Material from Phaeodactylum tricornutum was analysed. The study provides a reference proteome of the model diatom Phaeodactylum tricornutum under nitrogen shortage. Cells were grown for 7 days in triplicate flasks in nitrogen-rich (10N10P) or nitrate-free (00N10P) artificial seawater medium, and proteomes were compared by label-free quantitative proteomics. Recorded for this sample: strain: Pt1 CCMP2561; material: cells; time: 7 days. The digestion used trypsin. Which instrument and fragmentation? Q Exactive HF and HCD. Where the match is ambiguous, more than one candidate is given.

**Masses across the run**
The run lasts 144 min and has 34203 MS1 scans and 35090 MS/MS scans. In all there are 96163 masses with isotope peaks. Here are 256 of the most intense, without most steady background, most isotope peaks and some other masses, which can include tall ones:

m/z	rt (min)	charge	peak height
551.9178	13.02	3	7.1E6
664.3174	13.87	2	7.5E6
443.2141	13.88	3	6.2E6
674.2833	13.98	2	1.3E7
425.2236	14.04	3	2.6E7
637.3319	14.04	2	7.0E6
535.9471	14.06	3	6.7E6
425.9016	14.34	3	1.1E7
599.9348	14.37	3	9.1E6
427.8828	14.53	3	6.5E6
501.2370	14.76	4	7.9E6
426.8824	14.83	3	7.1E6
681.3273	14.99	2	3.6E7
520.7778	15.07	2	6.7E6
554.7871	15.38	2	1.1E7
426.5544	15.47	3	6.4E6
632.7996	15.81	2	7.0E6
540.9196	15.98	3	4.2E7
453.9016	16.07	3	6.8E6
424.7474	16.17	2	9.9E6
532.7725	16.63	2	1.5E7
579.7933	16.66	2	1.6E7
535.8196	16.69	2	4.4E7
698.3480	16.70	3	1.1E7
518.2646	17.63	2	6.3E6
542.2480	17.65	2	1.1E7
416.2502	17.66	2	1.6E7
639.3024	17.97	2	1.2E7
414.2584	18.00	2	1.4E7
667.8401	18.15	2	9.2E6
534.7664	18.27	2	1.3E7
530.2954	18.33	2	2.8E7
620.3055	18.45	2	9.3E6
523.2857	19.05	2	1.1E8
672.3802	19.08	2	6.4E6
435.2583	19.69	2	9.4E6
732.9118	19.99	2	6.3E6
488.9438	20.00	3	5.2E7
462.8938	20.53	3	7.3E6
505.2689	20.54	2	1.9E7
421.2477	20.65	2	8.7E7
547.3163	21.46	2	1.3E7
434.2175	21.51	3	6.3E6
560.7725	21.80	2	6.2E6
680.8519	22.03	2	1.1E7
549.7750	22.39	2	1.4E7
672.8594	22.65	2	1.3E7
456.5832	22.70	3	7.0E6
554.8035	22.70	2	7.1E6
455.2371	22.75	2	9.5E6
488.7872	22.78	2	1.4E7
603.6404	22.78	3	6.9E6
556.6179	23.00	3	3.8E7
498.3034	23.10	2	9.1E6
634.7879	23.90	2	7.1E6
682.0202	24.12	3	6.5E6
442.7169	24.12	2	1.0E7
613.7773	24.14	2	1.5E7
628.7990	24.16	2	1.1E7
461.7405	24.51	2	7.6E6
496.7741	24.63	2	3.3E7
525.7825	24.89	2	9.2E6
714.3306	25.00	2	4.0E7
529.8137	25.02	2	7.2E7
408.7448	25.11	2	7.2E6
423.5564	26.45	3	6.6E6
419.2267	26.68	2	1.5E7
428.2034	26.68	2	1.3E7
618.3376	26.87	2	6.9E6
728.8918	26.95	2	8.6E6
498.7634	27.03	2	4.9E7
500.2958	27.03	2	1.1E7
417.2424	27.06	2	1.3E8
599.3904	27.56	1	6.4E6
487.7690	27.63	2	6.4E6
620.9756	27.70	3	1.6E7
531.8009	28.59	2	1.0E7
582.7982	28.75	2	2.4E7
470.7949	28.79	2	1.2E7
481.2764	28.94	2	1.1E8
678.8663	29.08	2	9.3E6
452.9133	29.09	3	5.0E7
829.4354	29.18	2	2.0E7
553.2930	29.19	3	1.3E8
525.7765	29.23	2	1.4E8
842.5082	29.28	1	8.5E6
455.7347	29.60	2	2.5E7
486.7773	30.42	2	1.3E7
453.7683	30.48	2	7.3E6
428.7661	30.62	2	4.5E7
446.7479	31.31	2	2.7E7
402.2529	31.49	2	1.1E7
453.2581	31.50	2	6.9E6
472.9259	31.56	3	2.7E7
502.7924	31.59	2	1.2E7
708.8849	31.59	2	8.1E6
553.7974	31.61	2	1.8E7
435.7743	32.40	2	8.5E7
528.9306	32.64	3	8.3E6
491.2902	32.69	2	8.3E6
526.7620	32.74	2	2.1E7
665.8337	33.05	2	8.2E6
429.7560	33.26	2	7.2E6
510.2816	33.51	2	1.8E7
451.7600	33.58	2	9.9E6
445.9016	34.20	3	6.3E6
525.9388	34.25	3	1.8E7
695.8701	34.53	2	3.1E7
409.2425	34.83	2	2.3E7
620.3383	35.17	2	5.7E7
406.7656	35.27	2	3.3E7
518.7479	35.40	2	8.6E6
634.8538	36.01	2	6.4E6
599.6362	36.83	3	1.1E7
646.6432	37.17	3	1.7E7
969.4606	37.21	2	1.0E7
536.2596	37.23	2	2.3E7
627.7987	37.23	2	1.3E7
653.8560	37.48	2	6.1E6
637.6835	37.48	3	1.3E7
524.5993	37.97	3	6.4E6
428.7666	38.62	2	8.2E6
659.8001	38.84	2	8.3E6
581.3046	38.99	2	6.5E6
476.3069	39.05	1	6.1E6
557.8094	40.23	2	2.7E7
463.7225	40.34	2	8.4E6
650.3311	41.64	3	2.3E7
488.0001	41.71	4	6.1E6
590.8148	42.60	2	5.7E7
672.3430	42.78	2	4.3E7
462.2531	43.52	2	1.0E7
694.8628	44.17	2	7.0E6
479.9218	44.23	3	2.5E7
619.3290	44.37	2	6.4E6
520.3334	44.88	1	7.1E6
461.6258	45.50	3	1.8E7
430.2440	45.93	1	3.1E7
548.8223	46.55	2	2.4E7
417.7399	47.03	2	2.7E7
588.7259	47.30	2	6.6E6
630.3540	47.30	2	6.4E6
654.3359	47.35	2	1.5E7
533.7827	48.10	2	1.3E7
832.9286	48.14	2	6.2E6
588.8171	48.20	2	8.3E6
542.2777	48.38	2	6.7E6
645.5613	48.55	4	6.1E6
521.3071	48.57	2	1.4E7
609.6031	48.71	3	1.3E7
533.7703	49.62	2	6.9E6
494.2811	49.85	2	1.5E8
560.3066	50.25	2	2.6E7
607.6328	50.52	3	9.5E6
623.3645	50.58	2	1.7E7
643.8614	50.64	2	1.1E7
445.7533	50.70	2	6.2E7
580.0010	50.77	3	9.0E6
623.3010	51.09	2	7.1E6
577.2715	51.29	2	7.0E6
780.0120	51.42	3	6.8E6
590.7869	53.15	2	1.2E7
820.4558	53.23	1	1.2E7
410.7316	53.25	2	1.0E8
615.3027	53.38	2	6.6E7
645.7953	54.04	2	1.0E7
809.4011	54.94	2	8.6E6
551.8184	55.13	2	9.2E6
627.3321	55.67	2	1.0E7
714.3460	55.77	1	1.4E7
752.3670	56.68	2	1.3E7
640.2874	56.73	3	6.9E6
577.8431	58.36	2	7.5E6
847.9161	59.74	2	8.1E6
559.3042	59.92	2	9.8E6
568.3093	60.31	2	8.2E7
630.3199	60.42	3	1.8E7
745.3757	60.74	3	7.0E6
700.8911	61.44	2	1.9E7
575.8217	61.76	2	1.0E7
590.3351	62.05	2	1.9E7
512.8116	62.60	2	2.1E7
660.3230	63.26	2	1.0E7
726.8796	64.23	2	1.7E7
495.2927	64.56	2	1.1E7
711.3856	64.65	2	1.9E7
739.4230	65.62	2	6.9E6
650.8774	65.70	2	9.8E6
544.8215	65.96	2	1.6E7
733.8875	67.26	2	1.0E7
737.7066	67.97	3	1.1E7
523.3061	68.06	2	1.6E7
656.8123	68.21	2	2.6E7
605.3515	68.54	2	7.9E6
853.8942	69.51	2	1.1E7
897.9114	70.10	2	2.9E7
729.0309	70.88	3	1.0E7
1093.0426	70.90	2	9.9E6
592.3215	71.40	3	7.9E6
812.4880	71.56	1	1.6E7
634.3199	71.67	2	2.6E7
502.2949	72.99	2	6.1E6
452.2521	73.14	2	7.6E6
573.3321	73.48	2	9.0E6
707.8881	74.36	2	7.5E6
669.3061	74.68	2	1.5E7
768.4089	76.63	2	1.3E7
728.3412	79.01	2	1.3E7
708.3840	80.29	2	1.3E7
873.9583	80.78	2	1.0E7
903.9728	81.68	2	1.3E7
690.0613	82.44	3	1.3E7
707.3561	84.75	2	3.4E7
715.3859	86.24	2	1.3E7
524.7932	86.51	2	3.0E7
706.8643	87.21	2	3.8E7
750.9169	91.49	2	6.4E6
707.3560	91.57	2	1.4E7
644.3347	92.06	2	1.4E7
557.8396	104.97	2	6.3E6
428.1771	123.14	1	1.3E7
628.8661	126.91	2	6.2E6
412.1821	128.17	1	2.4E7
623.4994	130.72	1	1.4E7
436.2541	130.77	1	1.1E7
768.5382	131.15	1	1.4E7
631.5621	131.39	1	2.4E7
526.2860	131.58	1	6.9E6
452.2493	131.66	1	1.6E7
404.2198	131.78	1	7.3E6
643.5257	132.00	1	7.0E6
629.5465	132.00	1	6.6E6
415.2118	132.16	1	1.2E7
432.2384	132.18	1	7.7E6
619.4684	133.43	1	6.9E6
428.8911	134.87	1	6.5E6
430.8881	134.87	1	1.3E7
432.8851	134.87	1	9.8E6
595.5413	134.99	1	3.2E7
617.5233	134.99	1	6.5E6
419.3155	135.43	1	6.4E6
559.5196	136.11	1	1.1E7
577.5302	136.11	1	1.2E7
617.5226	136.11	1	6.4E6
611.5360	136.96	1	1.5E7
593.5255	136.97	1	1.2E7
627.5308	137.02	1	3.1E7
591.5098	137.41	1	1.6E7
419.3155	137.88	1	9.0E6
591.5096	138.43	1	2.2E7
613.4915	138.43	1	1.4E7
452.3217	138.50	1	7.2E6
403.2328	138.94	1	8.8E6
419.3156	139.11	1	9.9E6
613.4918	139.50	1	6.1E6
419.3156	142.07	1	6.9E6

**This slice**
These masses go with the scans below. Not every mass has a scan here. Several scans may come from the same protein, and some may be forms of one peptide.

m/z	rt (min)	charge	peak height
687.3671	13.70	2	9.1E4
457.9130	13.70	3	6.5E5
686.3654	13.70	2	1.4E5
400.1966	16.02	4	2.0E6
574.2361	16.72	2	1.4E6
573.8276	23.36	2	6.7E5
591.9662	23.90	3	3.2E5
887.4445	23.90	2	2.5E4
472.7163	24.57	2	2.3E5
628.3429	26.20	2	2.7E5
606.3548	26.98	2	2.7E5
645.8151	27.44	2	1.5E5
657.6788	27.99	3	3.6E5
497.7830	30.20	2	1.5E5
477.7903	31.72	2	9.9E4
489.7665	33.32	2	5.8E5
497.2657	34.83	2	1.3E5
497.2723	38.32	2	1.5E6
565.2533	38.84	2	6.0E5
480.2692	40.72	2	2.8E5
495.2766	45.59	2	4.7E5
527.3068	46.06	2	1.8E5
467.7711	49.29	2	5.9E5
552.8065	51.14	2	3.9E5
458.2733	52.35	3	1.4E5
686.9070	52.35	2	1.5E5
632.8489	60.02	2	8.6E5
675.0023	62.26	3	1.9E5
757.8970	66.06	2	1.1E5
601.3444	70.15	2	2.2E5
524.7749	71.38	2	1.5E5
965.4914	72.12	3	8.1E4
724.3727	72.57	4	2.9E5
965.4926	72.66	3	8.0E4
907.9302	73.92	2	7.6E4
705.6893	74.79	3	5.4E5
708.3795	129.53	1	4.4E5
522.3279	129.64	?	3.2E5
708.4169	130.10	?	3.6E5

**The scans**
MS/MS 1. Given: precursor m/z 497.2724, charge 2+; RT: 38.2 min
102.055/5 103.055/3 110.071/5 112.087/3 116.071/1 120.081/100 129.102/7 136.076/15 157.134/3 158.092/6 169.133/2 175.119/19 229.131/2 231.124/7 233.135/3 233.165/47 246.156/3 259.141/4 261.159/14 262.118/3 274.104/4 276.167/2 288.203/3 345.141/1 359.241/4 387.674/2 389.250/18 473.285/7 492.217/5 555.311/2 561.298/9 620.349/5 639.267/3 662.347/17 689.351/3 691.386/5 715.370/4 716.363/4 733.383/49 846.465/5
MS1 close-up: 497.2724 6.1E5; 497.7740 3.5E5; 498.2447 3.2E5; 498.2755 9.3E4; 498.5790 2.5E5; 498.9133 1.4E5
Peaks accounted for: {"112.087": "Imm-R-NH3", "120.081": "Imm-F", "158.092": "y1-NH3+", "175.119": "y1+", "233.165": "a2+", "259.141": "y2-NH3+", "261.159": "b2+", "274.104": "internal TGD", "276.167": "y2+", "345.141": "internal ATGD", "389.250": "y3+", "561.298": "y5+", "662.347": "y6+", "715.370": "y7-H2O+", "716.363": "y7-NH3+", "733.383": "y7+", "846.465": "y8+"}
Putative peptide: FLATGDLTR
Confidence: almost certain
Protein: Uncharacterized protein (PTTT1_LOCUS15101, A0A8J9S423)

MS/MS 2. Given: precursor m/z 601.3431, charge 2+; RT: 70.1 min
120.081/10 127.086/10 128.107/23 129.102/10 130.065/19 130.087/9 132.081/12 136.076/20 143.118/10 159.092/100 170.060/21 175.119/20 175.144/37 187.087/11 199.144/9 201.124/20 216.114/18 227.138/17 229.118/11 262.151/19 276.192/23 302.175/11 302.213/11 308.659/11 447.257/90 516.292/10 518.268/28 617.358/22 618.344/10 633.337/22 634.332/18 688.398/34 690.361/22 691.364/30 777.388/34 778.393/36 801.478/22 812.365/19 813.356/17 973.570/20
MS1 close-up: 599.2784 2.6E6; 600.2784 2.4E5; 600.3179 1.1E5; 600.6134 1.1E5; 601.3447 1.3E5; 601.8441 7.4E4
Peaks accounted for: {"175.119": "y1+", "201.124": "a2+", "229.118": "b2+", "262.151": "y2+", "302.175": "a3+", "617.358": "y5+", "688.398": "y6+", "801.478": "y7+", "973.570": "y9+"}
Putative peptide: VETALAIIESR
Confidence: almost certain
Protein: Type III pantothenate kinase (PHATRDRAFT_50570, B7GEI7)

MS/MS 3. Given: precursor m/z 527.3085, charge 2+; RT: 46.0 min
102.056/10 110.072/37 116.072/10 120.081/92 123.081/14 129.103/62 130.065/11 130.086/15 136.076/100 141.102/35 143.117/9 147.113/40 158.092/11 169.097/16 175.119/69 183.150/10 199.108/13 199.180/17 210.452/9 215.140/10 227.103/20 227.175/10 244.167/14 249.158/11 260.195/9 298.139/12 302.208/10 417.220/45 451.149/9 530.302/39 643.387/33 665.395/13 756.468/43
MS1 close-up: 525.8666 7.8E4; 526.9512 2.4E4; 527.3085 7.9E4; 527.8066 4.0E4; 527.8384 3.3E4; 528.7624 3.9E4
Peaks accounted for: {"102.056": "Imm-E", "141.102": "a2+", "158.092": "y1-NH3+", "169.097": "b2+", "175.119": "y1+", "298.139": "b3+", "417.220": "y4+", "530.302": "y5+", "643.387": "y6+", "756.468": "y7+"}
Putative peptide: APELLLGANR
Confidence: almost certain
Protein: Cyclin-dependent kinase 2 homolog (hCDK3, B7FUX2)

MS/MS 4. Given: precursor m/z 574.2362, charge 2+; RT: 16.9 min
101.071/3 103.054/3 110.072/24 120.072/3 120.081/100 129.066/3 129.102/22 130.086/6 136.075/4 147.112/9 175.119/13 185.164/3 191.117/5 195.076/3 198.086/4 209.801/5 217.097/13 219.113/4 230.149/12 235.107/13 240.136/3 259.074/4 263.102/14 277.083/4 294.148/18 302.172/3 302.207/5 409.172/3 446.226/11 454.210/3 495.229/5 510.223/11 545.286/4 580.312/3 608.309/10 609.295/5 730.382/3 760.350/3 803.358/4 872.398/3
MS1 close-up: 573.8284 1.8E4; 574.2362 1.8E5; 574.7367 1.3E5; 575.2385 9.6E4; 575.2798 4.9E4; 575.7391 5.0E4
Peaks accounted for: {"120.081": "Imm-F", "129.102": "y1-H2O+", "130.086": "y1-NH3+", "147.112": "y1+", "230.149": "y2-CH4SO+", "235.107": "a2+", "259.074": "internal EM(ox)-H2O", "263.102": "b2+", "277.083": "internal EM(ox)", "294.148": "y2+", "409.172": "y3+", "446.226": "y4-CH4SO+", "510.223": "y4+", "609.295": "y5+"}
Putative peptide: FDEM(ox)VTDM(ox)K
Confidence: almost certain
Protein: 14-3-3-like protein (PHATRDRAFT_5651, B7G5Y2)

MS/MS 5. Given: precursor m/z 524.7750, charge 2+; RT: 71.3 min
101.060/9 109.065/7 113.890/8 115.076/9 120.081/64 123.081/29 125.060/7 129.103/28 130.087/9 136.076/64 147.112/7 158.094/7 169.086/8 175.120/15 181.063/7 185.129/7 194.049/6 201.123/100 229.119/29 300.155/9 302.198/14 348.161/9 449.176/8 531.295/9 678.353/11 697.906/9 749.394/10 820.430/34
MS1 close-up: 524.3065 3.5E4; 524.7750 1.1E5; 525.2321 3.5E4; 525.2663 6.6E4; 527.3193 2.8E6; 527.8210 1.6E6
Peaks accounted for: {"120.081": "Imm-F", "158.094": "y1-NH3+", "175.120": "y1+", "185.129": "internal IA", "201.123": "a2+", "229.119": "b2+", "300.155": "b3+", "531.295": "y4+", "678.353": "y5+", "749.394": "y6+", "820.430": "y7+"}
Putative peptide: DIAAFLQDR
Confidence: almost certain
Protein: Aminotransferase class I/classII large domain-containing protein (PHATRDRAFT_34010, B7FUH0)

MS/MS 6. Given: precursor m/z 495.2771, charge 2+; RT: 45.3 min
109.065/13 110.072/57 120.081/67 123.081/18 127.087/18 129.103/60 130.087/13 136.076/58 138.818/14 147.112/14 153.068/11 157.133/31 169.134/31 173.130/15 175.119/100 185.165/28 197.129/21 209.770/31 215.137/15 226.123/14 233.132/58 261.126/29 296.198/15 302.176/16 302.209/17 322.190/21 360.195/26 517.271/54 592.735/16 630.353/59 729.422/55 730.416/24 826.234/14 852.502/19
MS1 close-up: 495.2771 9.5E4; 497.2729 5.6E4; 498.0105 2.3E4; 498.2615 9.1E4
Peaks accounted for: {"175.119": "y1+", "197.129": "b2-CH4SO+", "233.132": "a2+", "261.126": "b2+", "296.198": "b3-CH4SO+", "360.195": "b3+", "517.271": "y5+", "630.353": "y6+", "729.422": "y7+"}
Putative peptide: M(ox)LVIGGLDR
Confidence: almost certain
Protein: Lysine--tRNA ligase (PHATRDRAFT_42289, B7GAE4)

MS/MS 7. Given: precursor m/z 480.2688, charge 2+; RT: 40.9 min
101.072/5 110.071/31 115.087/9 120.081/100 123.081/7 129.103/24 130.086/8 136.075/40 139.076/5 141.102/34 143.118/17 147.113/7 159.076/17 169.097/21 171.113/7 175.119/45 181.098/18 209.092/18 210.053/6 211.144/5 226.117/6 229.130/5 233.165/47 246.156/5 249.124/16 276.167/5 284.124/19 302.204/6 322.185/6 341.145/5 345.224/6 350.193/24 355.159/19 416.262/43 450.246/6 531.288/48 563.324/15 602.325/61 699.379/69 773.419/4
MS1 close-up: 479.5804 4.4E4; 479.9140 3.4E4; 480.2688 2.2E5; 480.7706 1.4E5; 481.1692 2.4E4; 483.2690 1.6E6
Peaks accounted for: {"120.081": "Imm-F", "141.102": "internal PA-CO", "143.118": "internal AV-CO", "169.097": "internal PA", "171.113": "internal AV", "175.119": "y1+", "229.130": "y2-NH3+", "233.165": "a2+", "246.156": "y2+", "284.124": "internal PAD", "345.224": "y3+", "350.193": "y7++", "355.159": "internal PADA", "416.262": "y4+", "531.288": "y5+", "602.325": "y6+", "699.379": "y7+"}
Putative peptide: LFPADAVAR
Confidence: almost certain
Protein: Aminotransferase class I/classII large domain-containing protein (PHATRDRAFT_34010, B7FUH0)

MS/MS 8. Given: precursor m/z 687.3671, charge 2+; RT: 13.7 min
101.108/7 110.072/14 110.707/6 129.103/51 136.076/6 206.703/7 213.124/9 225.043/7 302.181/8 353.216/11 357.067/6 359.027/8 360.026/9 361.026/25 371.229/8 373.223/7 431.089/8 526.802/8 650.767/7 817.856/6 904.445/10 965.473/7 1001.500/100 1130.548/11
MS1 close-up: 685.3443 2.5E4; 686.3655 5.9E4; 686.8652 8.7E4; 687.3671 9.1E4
Peaks accounted for: {"101.108": "a1+", "353.216": "b3-H2O+", "371.229": "b3+", "373.223": "y3+", "904.445": "y9+", "1001.500": "y10+", "1130.548": "y11+"}
Putative peptide: KLEPSGSSNVPTR with an M+2 precursor
Confidence: highly likely
Protein: peptidylprolyl isomerase (PHATRDRAFT_42981, B7FQ81)

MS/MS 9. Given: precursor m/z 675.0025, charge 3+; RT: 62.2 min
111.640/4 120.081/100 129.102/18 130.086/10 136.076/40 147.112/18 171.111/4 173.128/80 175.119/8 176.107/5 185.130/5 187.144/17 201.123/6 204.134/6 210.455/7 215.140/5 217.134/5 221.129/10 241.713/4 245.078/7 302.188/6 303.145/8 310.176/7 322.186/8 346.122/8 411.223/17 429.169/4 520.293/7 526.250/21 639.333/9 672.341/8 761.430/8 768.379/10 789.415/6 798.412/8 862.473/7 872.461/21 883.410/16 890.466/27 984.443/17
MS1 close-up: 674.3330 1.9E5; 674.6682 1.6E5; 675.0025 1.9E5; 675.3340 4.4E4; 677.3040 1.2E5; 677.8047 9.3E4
Peaks accounted for: {"120.081": "Imm-F", "129.102": "y1-H2O+", "130.086": "y1-NH3+", "136.076": "Imm-Y", "147.112": "y1+", "173.128": "a2+", "201.123": "b2+", "245.078": "internal DE", "310.176": "y2+", "346.122": "internal TDE", "411.223": "y3+", "520.293": "b4+", "526.250": "y4+", "639.333": "y5+", "761.430": "a7+", "768.379": "y6+", "789.415": "b7+", "862.473": "a8+", "872.461": "b8-H2O+", "883.410": "y7+", "890.466": "b8+", "984.443": "y8+"}
Putative peptide: SIYRPTATFTDEIDTYK with an M+2 precursor
Confidence: almost certain
Protein: Uncharacterized protein (PTTT1_LOCUS15101, A0A8J9S423)

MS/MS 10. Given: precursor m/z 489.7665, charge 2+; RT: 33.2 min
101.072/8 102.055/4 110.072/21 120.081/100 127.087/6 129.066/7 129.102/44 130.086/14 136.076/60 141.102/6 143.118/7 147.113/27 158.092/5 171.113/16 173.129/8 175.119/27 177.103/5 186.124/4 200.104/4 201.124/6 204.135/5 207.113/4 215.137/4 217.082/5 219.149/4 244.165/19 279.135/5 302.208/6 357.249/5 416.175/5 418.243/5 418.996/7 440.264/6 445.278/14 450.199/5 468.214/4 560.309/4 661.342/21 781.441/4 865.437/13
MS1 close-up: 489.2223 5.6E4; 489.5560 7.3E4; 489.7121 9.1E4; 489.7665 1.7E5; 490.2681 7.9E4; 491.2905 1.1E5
Peaks accounted for: {"101.072": "Imm-Q", "120.081": "Imm-F", "129.102": "y1-H2O+", "130.086": "y1-NH3+", "143.118": "a2+", "147.113": "y1+", "171.113": "b2+", "200.104": "internal AQ", "217.082": "internal TD", "416.175": "internal TDAQ", "445.278": "y4+", "560.309": "y5+", "661.342": "y6+", "865.437": "y8+"}
Putative peptide: LGFTDAQVK
Confidence: almost certain
Protein: Uncharacterized protein (PTTT1_LOCUS15101, A0A8J9S423)

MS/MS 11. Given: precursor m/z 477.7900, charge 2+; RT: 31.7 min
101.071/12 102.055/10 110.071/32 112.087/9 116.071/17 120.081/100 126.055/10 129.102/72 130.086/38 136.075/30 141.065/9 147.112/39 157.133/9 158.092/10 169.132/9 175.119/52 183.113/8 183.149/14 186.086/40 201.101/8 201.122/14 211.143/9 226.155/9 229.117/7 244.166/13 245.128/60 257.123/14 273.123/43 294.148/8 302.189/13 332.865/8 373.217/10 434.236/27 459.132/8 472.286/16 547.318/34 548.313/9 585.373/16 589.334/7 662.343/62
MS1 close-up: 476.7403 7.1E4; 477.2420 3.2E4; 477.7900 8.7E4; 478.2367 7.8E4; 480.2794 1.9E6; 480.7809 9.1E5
Peaks accounted for: {"112.087": "Imm-R-NH3", "158.092": "a2+", "175.119": "y1+", "186.086": "b2+", "257.123": "b3+", "373.217": "y3+", "472.286": "y4+", "585.373": "y5+"}
Putative peptide: ANALIVPTR
Confidence: almost certain
Protein: Uncharacterized protein (PHATRDRAFT_40031, B7GAA3)

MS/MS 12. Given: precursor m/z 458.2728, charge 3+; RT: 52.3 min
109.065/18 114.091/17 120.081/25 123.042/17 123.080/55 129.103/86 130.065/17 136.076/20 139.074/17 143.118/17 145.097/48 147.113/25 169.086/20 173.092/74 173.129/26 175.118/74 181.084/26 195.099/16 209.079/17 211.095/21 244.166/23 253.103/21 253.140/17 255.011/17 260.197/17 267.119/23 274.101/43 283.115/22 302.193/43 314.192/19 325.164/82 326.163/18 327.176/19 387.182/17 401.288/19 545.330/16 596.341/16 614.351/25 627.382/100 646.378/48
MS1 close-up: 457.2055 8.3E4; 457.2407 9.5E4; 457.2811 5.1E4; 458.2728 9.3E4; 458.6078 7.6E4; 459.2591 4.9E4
Peaks accounted for: {"129.103": "y1-H2O+", "147.113": "y1+", "260.197": "y2+", "545.330": "y5+", "596.341": "b6-H2O+", "614.351": "b6+", "646.378": "y6+"}
Putative peptide: KIVGDTITDGILK
Confidence: highly likely
Protein: Proline dehydrogenase (PTTT1_LOCUS7017, A0A8J9RZQ4)

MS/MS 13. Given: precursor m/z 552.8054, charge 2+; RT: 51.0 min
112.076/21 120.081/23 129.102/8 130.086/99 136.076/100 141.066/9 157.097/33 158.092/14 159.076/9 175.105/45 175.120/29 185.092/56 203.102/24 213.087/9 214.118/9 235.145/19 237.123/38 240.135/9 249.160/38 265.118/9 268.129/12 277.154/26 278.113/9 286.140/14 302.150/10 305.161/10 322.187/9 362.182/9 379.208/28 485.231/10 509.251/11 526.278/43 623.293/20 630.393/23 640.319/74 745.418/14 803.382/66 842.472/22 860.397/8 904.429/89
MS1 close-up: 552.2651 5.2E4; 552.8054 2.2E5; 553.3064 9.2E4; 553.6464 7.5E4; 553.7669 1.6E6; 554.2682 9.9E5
Peaks accounted for: {"136.076": "Imm-Y", "158.092": "y1-NH3+", "175.120": "y1+", "235.145": "a2+", "630.393": "y5+", "745.418": "y6+", "842.472": "y7+"}
Putative peptide: YVPDLQTLR
Confidence: almost certain
Protein: PPIase cyclophilin-type domain-containing protein (PTTT1_LOCUS35098, A0A8J9X5N2)
Apparently also in the isolation window: TTTYNFGFR, 2+, precursor 553.77. Ions: b2+ 203.102, y2+ 322.187, y3+ 379.208, y4+ 526.278, y5+ 640.319, y6+ 803.382, y7+ 904.429

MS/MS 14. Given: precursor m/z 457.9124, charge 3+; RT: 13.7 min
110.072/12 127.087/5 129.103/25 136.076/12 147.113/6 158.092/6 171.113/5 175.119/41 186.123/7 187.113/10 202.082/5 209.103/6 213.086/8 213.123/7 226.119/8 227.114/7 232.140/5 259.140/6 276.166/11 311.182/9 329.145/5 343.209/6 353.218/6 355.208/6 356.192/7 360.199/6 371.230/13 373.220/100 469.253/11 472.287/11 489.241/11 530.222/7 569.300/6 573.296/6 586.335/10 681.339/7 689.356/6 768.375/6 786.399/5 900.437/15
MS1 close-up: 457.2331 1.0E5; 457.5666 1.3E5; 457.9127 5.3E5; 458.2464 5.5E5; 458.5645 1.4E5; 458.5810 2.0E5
Peaks accounted for: {"158.092": "y1-NH3+", "175.119": "y1+", "187.113": "y3++", "202.082": "internal SN", "259.140": "y2-NH3+", "276.166": "y2+", "329.145": "internal PSGS", "353.218": "b3-H2O+", "355.208": "y3-H2O+", "356.192": "y3-NH3+", "371.230": "b3+", "373.220": "y3+", "472.287": "y4+", "530.222": "internal PSGSSN", "569.300": "y5-NH3+", "586.335": "y5+", "786.399": "b8+", "900.437": "b9+"}
Putative peptide: KLEPSGSSNVPTR
Confidence: almost certain
Protein: peptidylprolyl isomerase (PHATRDRAFT_42981, B7FQ81)

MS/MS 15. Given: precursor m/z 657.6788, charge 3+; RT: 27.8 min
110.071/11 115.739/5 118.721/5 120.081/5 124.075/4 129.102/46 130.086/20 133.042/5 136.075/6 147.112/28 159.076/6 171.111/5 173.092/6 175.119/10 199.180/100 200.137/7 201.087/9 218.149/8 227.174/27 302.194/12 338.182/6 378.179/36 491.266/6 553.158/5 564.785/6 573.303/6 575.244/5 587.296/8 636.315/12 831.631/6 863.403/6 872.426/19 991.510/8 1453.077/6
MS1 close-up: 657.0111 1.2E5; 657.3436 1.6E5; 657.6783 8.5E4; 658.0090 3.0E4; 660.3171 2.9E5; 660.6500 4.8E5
Peaks accounted for: {"110.071": "Imm-H", "129.102": "y1-H2O+", "130.086": "y1-NH3+", "133.042": "Imm-C(cam)", "147.112": "y1+", "159.076": "internal TG", "171.111": "internal VA", "173.092": "internal AT", "199.180": "a2+", "200.137": "y2-H2O+", "201.087": "internal AE", "218.149": "y2+", "227.174": "b2+", "378.179": "y3+", "491.266": "y4+", "564.785": "y11++", "863.403": "y18-NH3++", "991.510": "y10+"}
Putative peptide: IIAETGAGQHGVATATIC(cam)AK with an M+2 precursor
Confidence: highly likely
Protein: Tryptophan synthase (PHATRDRAFT_41702, B7FQI2)

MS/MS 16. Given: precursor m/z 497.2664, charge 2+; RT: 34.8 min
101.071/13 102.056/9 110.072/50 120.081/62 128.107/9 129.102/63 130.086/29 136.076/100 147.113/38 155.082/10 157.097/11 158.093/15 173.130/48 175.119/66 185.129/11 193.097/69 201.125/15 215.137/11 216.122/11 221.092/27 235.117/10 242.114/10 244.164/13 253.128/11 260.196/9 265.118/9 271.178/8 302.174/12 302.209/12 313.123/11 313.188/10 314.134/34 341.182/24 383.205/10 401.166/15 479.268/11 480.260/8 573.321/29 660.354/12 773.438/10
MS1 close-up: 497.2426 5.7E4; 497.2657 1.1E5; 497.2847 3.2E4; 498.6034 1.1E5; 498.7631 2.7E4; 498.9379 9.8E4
Peaks accounted for: {"129.102": "y1-H2O+", "130.086": "y1-NH3+", "136.076": "Imm-Y", "147.113": "y1+", "193.097": "a2+", "221.092": "b2+", "260.196": "y2+", "314.134": "internal PTD", "401.166": "internal SPTD", "573.321": "y5+", "660.354": "y6+", "773.438": "y7+"}
Putative peptide: GYISPTDLK
Confidence: almost certain
Protein: EF-hand domain-containing protein (PTTT1_LOCUS12905, A0A8J9SS84)

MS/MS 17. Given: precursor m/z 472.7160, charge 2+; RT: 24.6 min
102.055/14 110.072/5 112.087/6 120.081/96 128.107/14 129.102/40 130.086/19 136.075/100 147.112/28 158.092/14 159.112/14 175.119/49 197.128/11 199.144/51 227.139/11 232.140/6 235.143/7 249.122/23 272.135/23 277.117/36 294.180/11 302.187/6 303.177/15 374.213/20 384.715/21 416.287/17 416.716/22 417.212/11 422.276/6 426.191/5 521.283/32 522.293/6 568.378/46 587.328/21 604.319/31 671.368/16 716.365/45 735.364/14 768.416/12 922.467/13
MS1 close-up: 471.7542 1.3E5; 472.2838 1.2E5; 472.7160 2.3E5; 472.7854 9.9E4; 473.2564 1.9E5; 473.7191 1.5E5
Peaks accounted for: {"102.055": "Imm-E", "112.087": "Imm-R-NH3", "120.081": "Imm-F", "158.092": "y1-NH3+", "175.119": "y1+", "232.140": "y2+", "249.122": "a2+", "277.117": "b2+", "303.177": "y3+", "374.213": "y4+", "521.283": "y5+", "604.319": "y6-CH4SO+"}
Putative peptide: FEM(ox)FAAGR
Confidence: highly likely
Protein: Lysine--tRNA ligase (PHATRDRAFT_42289, B7GAE4)

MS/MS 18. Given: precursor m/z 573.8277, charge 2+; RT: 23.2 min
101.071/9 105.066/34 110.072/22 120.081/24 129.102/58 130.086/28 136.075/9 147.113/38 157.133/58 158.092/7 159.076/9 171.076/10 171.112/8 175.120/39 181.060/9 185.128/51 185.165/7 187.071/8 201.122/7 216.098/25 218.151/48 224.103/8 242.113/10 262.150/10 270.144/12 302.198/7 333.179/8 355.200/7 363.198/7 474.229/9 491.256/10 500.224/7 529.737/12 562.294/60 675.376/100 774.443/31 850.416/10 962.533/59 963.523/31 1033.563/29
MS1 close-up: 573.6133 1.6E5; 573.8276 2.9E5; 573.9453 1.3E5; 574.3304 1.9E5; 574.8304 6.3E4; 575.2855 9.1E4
Peaks accounted for: {"101.071": "Imm-Q", "157.133": "a2+", "158.092": "y1-NH3+", "159.076": "internal AS", "175.120": "y1+", "185.128": "b2+", "201.122": "internal TV", "262.150": "y2+", "355.200": "b4-H2O+", "363.198": "y3+", "474.229": "y4-NH3+", "491.256": "y4+", "562.294": "y5+", "675.376": "y6+", "774.443": "y7+", "962.533": "y9+", "1033.563": "y10+"}
Putative peptide: IASTVLAQTSR
Confidence: almost certain
Protein: PPIase cyclophilin-type domain-containing protein (PTTT1_LOCUS35098, A0A8J9X5N2)

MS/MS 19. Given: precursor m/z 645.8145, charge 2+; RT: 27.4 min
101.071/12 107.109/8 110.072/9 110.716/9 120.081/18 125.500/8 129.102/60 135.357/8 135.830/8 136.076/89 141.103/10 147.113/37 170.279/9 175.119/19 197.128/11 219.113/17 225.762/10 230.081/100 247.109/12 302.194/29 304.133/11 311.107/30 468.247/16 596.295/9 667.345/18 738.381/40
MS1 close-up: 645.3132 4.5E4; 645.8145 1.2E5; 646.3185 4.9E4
Peaks accounted for: {"101.071": "Imm-Q", "120.081": "Imm-F", "129.102": "y1-H2O+", "136.076": "Imm-Y", "147.113": "y1+", "247.109": "b2-CH4SO+", "311.107": "b2+", "468.247": "y4+", "667.345": "y6+", "738.381": "y7+"}
Putative peptide: YM(ox)QLAAQSSFK with an M+1 precursor
Confidence: almost certain
Protein: DNA topoisomerase 1 (PHATR_13384, B5Y3I3)

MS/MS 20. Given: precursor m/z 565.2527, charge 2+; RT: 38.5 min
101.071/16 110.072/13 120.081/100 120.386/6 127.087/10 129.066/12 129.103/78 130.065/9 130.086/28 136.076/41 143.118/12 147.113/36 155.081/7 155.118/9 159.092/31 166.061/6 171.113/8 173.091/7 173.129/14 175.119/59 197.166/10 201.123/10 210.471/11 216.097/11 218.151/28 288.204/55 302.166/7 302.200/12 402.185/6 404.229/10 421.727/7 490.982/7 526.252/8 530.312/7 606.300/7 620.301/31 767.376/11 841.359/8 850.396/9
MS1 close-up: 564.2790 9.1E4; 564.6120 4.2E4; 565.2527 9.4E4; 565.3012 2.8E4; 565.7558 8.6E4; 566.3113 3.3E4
Peaks accounted for: {"120.081": "Imm-F", "129.103": "y1-H2O+", "130.086": "y1-NH3+", "147.113": "y1+", "159.092": "Imm-W", "201.123": "y2-NH3+", "216.097": "b2+", "218.151": "y2+", "404.229": "y3+", "620.301": "y5+", "767.376": "y6+"}
Putative peptide: TNM(ox)FSEWAK
Confidence: almost certain
Protein: Probable enoyl-CoA hydratase, mitochondrial (PHATRDRAFT_55192, B7GE26)

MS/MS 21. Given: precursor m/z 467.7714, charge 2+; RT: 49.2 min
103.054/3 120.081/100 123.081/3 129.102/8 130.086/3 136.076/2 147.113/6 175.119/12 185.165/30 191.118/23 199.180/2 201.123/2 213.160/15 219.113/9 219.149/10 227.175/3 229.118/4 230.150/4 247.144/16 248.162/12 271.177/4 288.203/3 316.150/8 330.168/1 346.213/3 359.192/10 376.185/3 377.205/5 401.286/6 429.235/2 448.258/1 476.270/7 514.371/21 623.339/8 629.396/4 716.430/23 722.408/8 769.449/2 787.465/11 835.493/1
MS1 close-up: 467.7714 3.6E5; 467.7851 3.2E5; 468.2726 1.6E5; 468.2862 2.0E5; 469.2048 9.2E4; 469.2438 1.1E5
Peaks accounted for: {"120.081": "Imm-F", "175.119": "y1+", "191.118": "a2+", "199.180": "internal II-CO", "201.123": "internal DI-CO", "219.113": "b2+", "227.175": "internal II", "229.118": "internal DI", "271.177": "y2-NH3+", "288.203": "y2+", "316.150": "internal SDI", "401.286": "y3+", "429.235": "internal SDII", "514.371": "y4+", "629.396": "y5+", "716.430": "y6+", "769.449": "y7-H2O+", "787.465": "y7+"}
Putative peptide: FASDIIIR
Confidence: almost certain
Protein: Zeaxanthin epoxidase (ZEP3, B7FUR7)
Apparently also in the isolation window: VLVFVETK, 2+, precursor 467.78. Ions: y1+ 147.113, b2+ 213.160, y2+ 248.162, y3+ 377.205, y4+ 476.270, y5+ 623.339, y6+ 722.408, y7+ 835.493

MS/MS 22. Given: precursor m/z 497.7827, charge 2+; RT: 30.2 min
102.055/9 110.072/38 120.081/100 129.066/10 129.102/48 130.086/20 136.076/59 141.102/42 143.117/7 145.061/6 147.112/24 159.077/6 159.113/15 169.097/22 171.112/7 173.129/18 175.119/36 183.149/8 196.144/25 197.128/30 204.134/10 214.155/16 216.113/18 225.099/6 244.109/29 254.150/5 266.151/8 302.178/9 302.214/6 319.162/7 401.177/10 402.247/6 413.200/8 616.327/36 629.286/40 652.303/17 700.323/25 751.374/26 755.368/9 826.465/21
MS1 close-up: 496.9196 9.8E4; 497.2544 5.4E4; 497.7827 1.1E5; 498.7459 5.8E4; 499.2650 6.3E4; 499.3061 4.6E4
Peaks accounted for: {"129.102": "y1-H2O+", "130.086": "y1-NH3+", "141.102": "a2+", "147.112": "y1+", "169.097": "b2+", "204.134": "y2+", "266.151": "b3+", "319.162": "y3+", "413.200": "internal PTVD", "616.327": "y6+", "826.465": "y8+"}
Putative peptide: APPLPTVDGK
Confidence: almost certain
Protein: ATP-dependent Clp protease proteolytic subunit (PHATRDRAFT_44382, B7FTX1)

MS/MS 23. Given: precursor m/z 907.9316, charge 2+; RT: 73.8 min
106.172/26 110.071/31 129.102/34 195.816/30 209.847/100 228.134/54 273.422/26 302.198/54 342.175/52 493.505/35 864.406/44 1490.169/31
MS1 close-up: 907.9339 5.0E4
Peaks accounted for: {"129.102": "y1-H2O+", "228.134": "b2+", "342.175": "b3+", "864.406": "y7+"}
Putative peptide: LNNVDFFTPQQGC(cam)FK
Confidence: about even
Protein: Type III pantothenate kinase (PHATRDRAFT_50570, B7GEI7), if the peptide is right

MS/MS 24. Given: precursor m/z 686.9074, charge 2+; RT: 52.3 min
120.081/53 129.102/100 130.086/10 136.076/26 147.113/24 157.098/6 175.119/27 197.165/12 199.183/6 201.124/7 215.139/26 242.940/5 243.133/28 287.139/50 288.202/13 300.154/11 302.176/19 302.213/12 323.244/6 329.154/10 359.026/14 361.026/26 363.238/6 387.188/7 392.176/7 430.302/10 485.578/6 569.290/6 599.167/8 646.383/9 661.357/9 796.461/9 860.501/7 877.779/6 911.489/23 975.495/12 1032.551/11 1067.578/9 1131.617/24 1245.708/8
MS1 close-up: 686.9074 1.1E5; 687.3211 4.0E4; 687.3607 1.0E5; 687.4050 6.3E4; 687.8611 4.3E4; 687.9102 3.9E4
Peaks accounted for: {"129.102": "y1-H2O+", "130.086": "y1-NH3+", "147.113": "y1+", "323.244": "b3-H2O+", "430.302": "y4+", "646.383": "y6+", "860.501": "y8+", "1032.551": "y10+", "1131.617": "y11+"}
Putative peptide: KIVGDTITDGILK
Confidence: almost certain
Protein: Proline dehydrogenase (PTTT1_LOCUS7017, A0A8J9RZQ4)

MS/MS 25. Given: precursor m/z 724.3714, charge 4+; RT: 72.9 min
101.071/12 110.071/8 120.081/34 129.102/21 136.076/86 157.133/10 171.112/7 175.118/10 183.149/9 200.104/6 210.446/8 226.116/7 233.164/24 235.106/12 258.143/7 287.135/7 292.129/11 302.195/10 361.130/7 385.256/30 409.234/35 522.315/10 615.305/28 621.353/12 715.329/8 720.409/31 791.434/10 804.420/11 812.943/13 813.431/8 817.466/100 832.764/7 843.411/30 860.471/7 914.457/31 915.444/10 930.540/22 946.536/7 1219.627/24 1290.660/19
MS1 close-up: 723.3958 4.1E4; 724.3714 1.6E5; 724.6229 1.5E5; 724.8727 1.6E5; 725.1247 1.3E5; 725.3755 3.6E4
Peaks accounted for: {"101.071": "Imm-Q", "110.071": "Imm-H", "136.076": "Imm-Y", "171.112": "internal GI", "175.118": "y1+", "235.106": "internal AY", "258.143": "b2+", "287.135": "internal SAGA", "292.129": "internal YQ", "361.130": "internal ASSD", "385.256": "y3+", "409.234": "y7++", "522.315": "y4+", "615.305": "b7+", "720.409": "y6+", "817.466": "y7+", "843.411": "b9+", "914.457": "b10+", "930.540": "y8+", "1219.627": "y11+", "1290.660": "y12+"}
Putative peptide: KESAGAALDAYQAASGIASSDLPPTHPIR
Confidence: highly likely
Protein: 14-3-3-like protein (PHATRDRAFT_5651, B7G5Y2)

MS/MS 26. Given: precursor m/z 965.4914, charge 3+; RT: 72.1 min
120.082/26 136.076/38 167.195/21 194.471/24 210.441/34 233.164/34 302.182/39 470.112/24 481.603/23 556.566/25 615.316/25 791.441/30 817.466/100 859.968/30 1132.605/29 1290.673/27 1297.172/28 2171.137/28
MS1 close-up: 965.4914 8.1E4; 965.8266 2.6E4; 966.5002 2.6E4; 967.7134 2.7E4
Same neutral mass as scan 25, in a different charge state. Recurring here: that scan's b7+, y7+ and y12+.
Peaks accounted for: {"136.076": "Imm-Y", "615.316": "b7+", "817.466": "y7+", "1132.605": "y10+", "1290.673": "y12+"}
Putative peptide: KESAGAALDAYQAASGIASSDLPPTHPIR
Confidence: about even
Protein: 14-3-3-like protein (PHATRDRAFT_5651, B7G5Y2), if the peptide is right

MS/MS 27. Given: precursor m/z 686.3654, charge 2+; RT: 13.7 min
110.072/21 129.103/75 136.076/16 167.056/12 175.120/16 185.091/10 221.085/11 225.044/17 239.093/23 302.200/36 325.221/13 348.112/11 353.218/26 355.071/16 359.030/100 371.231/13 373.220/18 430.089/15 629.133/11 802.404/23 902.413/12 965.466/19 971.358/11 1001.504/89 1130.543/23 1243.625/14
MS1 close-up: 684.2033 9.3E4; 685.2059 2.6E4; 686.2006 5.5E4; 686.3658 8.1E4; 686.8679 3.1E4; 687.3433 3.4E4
The same neutral mass as scan 14, in a different charge state and at about the same time. Shared peaks include scan 14's b3+, y1+ and y3+.
Peaks accounted for: {"175.120": "y1+", "353.218": "b3-H2O+", "371.231": "b3+", "373.220": "y3+", "1001.504": "y10+", "1130.543": "y11+", "1243.625": "y12+"}
Putative peptide: KLEPSGSSNVPTR
Confidence: highly likely
Protein: peptidylprolyl isomerase (PHATRDRAFT_42981, B7FQ81)

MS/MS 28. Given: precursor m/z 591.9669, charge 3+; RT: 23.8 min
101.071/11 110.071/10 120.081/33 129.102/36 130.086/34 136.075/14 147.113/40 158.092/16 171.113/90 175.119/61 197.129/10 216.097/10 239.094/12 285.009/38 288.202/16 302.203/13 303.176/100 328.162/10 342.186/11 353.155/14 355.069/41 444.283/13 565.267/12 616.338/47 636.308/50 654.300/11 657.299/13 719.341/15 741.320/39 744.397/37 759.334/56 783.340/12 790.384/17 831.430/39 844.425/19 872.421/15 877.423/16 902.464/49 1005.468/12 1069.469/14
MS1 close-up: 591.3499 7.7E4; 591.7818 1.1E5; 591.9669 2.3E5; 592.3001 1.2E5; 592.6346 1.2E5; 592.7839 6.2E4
Peaks accounted for: {"101.071": "Imm-Q", "158.092": "y1-NH3+", "175.119": "y1+", "216.097": "internal ASG", "288.202": "y2+", "328.162": "internal GAAQ", "342.186": "b3+", "616.338": "y5+", "654.300": "b6-H2O+", "741.320": "b7-H2O+", "744.397": "y7+", "759.334": "b7+", "831.430": "y8+", "844.425": "a8+", "872.421": "b8+", "902.464": "y9+"}
Putative peptide: RANENSSIASGAAQELR
Confidence: almost certain
Protein: Proline dehydrogenase (PTTT1_LOCUS7017, A0A8J9RZQ4)

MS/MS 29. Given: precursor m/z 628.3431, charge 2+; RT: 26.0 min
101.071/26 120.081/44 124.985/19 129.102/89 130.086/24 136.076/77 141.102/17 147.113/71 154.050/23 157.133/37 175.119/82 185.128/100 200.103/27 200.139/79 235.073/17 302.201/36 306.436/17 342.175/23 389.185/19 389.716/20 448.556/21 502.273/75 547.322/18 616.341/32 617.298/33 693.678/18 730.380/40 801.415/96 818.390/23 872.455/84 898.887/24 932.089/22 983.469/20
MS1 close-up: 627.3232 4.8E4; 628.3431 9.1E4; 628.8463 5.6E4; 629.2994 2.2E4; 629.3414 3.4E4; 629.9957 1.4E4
Peaks accounted for: {"101.071": "Imm-Q", "157.133": "a2+", "175.119": "y1+", "185.128": "b2+", "200.103": "internal AQ", "342.175": "internal AAQA", "502.273": "y5+", "617.298": "y6+", "730.380": "y7+", "801.415": "y8+", "872.455": "y9+"}
Putative peptide: IAAQAALDQAGAR
Confidence: almost certain
Protein: NAD(P)(+) transhydrogenase (Si-specific) (PHATRDRAFT_45428, B7FXN2)

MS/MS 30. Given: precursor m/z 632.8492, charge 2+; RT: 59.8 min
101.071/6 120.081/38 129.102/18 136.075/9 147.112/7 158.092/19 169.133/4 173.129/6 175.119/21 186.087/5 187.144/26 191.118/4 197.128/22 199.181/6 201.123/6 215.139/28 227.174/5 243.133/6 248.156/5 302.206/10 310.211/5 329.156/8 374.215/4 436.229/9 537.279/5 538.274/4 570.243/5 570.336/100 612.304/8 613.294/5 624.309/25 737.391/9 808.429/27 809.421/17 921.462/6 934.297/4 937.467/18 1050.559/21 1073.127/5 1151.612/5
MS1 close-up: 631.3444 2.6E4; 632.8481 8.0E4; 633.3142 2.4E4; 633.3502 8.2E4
Peaks accounted for: no assignments
Putative peptide: unknown

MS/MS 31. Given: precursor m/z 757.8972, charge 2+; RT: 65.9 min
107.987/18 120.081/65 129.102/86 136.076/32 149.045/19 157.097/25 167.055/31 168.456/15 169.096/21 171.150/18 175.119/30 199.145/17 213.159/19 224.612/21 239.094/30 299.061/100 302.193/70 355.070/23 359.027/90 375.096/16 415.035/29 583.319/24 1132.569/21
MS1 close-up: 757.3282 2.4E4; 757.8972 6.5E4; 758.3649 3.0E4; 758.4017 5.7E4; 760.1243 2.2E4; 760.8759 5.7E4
Peaks accounted for: no assignments
Putative peptide: none found

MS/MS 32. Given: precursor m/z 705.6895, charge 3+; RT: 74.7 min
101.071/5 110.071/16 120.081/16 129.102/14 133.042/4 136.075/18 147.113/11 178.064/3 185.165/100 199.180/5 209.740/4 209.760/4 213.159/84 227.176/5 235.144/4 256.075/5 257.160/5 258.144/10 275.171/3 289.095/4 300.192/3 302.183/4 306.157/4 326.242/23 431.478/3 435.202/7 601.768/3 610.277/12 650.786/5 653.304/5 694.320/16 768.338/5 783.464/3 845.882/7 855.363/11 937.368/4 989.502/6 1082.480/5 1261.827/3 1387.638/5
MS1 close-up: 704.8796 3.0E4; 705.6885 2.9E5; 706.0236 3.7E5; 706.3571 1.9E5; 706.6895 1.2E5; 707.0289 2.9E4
Peaks accounted for: {"101.071": "Imm-Q", "110.071": "Imm-H", "120.081": "Imm-F", "129.102": "y1-H2O+", "133.042": "Imm-C(cam)", "147.113": "y1+", "185.165": "a2+", "199.180": "internal LL-CO", "213.159": "b2+", "227.176": "internal LL", "257.160": "y2-H2O+", "258.144": "y2-NH3+", "275.171": "y2+", "289.095": "internal C(cam)Q", "300.192": "internal LVS", "306.157": "internal PAH", "326.242": "b3+", "435.202": "y3+", "601.768": "y10-NH3++", "610.277": "y10++", "653.304": "y5+", "694.320": "y12++", "768.338": "y6+", "845.882": "y15++", "855.363": "y7+", "1082.480": "y9+", "1387.638": "y12+"}
Putative peptide: VLLVSTDPAHNLSDAFC(cam)QK
Confidence: almost certain
Protein: ATPase ASNA1 homolog (PHATRDRAFT_22896, B7G933)

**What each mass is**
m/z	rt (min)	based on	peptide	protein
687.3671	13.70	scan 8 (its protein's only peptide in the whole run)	KLEPSGSSNVPTR with an M+2 precursor	peptidylprolyl isomerase (B7FQ81) (rests on one peptide)
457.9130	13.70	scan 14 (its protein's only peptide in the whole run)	KLEPSGSSNVPTR	peptidylprolyl isomerase (B7FQ81) (rests on one peptide)
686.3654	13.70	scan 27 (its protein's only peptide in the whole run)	KLEPSGSSNVPTR	peptidylprolyl isomerase (B7FQ81) (rests on one peptide)
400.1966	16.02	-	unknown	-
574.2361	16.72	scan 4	FDEM(ox)VTDM(ox)K	14-3-3-like protein (B7G5Y2)
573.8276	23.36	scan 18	IASTVLAQTSR	PPIase cyclophilin-type domain-containing protein (A0A8J9X5N2)
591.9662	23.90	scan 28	RANENSSIASGAAQELR	Proline dehydrogenase (A0A8J9RZQ4)
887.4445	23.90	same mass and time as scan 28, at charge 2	RANENSSIASGAAQELR	Proline dehydrogenase (A0A8J9RZQ4)
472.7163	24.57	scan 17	FEM(ox)FAAGR	Lysine--tRNA ligase (B7GAE4)
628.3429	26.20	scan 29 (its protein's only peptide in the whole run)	IAAQAALDQAGAR	NAD(P)(+) transhydrogenase (Si-specific) (B7FXN2) (rests on one peptide)
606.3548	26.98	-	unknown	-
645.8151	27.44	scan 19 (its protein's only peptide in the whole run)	YM(ox)QLAAQSSFK with an M+1 precursor	DNA topoisomerase 1 (B5Y3I3) (rests on one peptide)
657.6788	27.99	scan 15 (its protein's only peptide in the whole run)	IIAETGAGQHGVATATIC(cam)AK with an M+2 precursor	Tryptophan synthase (B7FQI2) (rests on one peptide)
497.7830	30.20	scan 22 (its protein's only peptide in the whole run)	APPLPTVDGK	ATP-dependent Clp protease proteolytic subunit (B7FTX1) (rests on one peptide)
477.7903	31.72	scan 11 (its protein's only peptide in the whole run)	ANALIVPTR	Uncharacterized protein (B7GAA3) (rests on one peptide)
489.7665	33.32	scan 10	LGFTDAQVK	Uncharacterized protein (A0A8J9S423)
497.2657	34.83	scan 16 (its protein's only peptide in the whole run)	GYISPTDLK	EF-hand domain-containing protein (A0A8J9SS84) (rests on one peptide)
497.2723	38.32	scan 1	FLATGDLTR	Uncharacterized protein (A0A8J9S423)
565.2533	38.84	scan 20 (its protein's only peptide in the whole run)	TNM(ox)FSEWAK	Probable enoyl-CoA hydratase, mitochondrial (B7GE26) (rests on one peptide)
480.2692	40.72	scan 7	LFPADAVAR	Aminotransferase class I/classII large domain-containing protein (B7FUH0)
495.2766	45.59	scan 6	M(ox)LVIGGLDR	Lysine--tRNA ligase (B7GAE4)
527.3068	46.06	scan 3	APELLLGANR	hCDK3
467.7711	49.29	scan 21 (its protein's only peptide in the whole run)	FASDIIIR	ZEP3 (rests on one peptide)
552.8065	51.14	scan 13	YVPDLQTLR	PPIase cyclophilin-type domain-containing protein (A0A8J9X5N2)
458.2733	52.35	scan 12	KIVGDTITDGILK	Proline dehydrogenase (A0A8J9RZQ4)
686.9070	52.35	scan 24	KIVGDTITDGILK	Proline dehydrogenase (A0A8J9RZQ4)
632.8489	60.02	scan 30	unknown	-
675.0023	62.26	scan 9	SIYRPTATFTDEIDTYK with an M+2 precursor	Uncharacterized protein (A0A8J9S423)
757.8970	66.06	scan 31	unknown	-
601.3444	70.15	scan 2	VETALAIIESR	Type III pantothenate kinase (B7GEI7)
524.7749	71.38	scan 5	DIAAFLQDR	Aminotransferase class I/classII large domain-containing protein (B7FUH0)
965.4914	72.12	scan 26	KESAGAALDAYQAASGIASSDLPPTHPIR (uncertain)	14-3-3-like protein (B7G5Y2), if the peptide is right
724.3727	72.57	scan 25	KESAGAALDAYQAASGIASSDLPPTHPIR	14-3-3-like protein (B7G5Y2)
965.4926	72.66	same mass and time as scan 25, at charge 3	KESAGAALDAYQAASGIASSDLPPTHPIR	14-3-3-like protein (B7G5Y2)
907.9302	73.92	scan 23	LNNVDFFTPQQGC(cam)FK (uncertain)	Type III pantothenate kinase (B7GEI7), if the peptide is right
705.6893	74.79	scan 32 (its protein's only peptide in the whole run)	VLLVSTDPAHNLSDAFC(cam)QK	ATPase ASNA1 homolog (B7G933) (rests on one peptide)
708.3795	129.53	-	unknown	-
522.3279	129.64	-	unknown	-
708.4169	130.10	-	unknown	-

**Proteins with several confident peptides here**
- Scans 1, 9 and 10: 3 peptides of Uncharacterized protein (PTTT1_LOCUS15101, A0A8J9S423). These scans cover residues 71-79 and 91-116 of its 202 residues.
- Scans 4 and 25: 2 peptides of 14-3-3-like protein (PHATRDRAFT_5651, B7G5Y2). These scans cover residues 19-27 and 137-165 of its 241 residues. Scan 26 may belong here too.
- Scans 5 and 7: 2 peptides of Aminotransferase class I/classII large domain-containing protein (PHATRDRAFT_34010, B7FUH0). These scans cover residues 80-88 and 116-124 of its 475 residues.
- Scans 6 and 17: 2 peptides of Lysine--tRNA ligase (PHATRDRAFT_42289, B7GAE4). These scans cover residues 244-252 and 420-427 of its 537 residues.
- Scans 12, 24 and 28: 2 peptides of Proline dehydrogenase (PTTT1_LOCUS7017, A0A8J9RZQ4). These scans cover residues 44-56 and 483-499 of its 509 residues.
- Scans 13 and 18: 2 peptides of PPIase cyclophilin-type domain-containing protein (PTTT1_LOCUS35098, A0A8J9X5N2). These scans cover residues 100-108 and 118-128 of its 271 residues.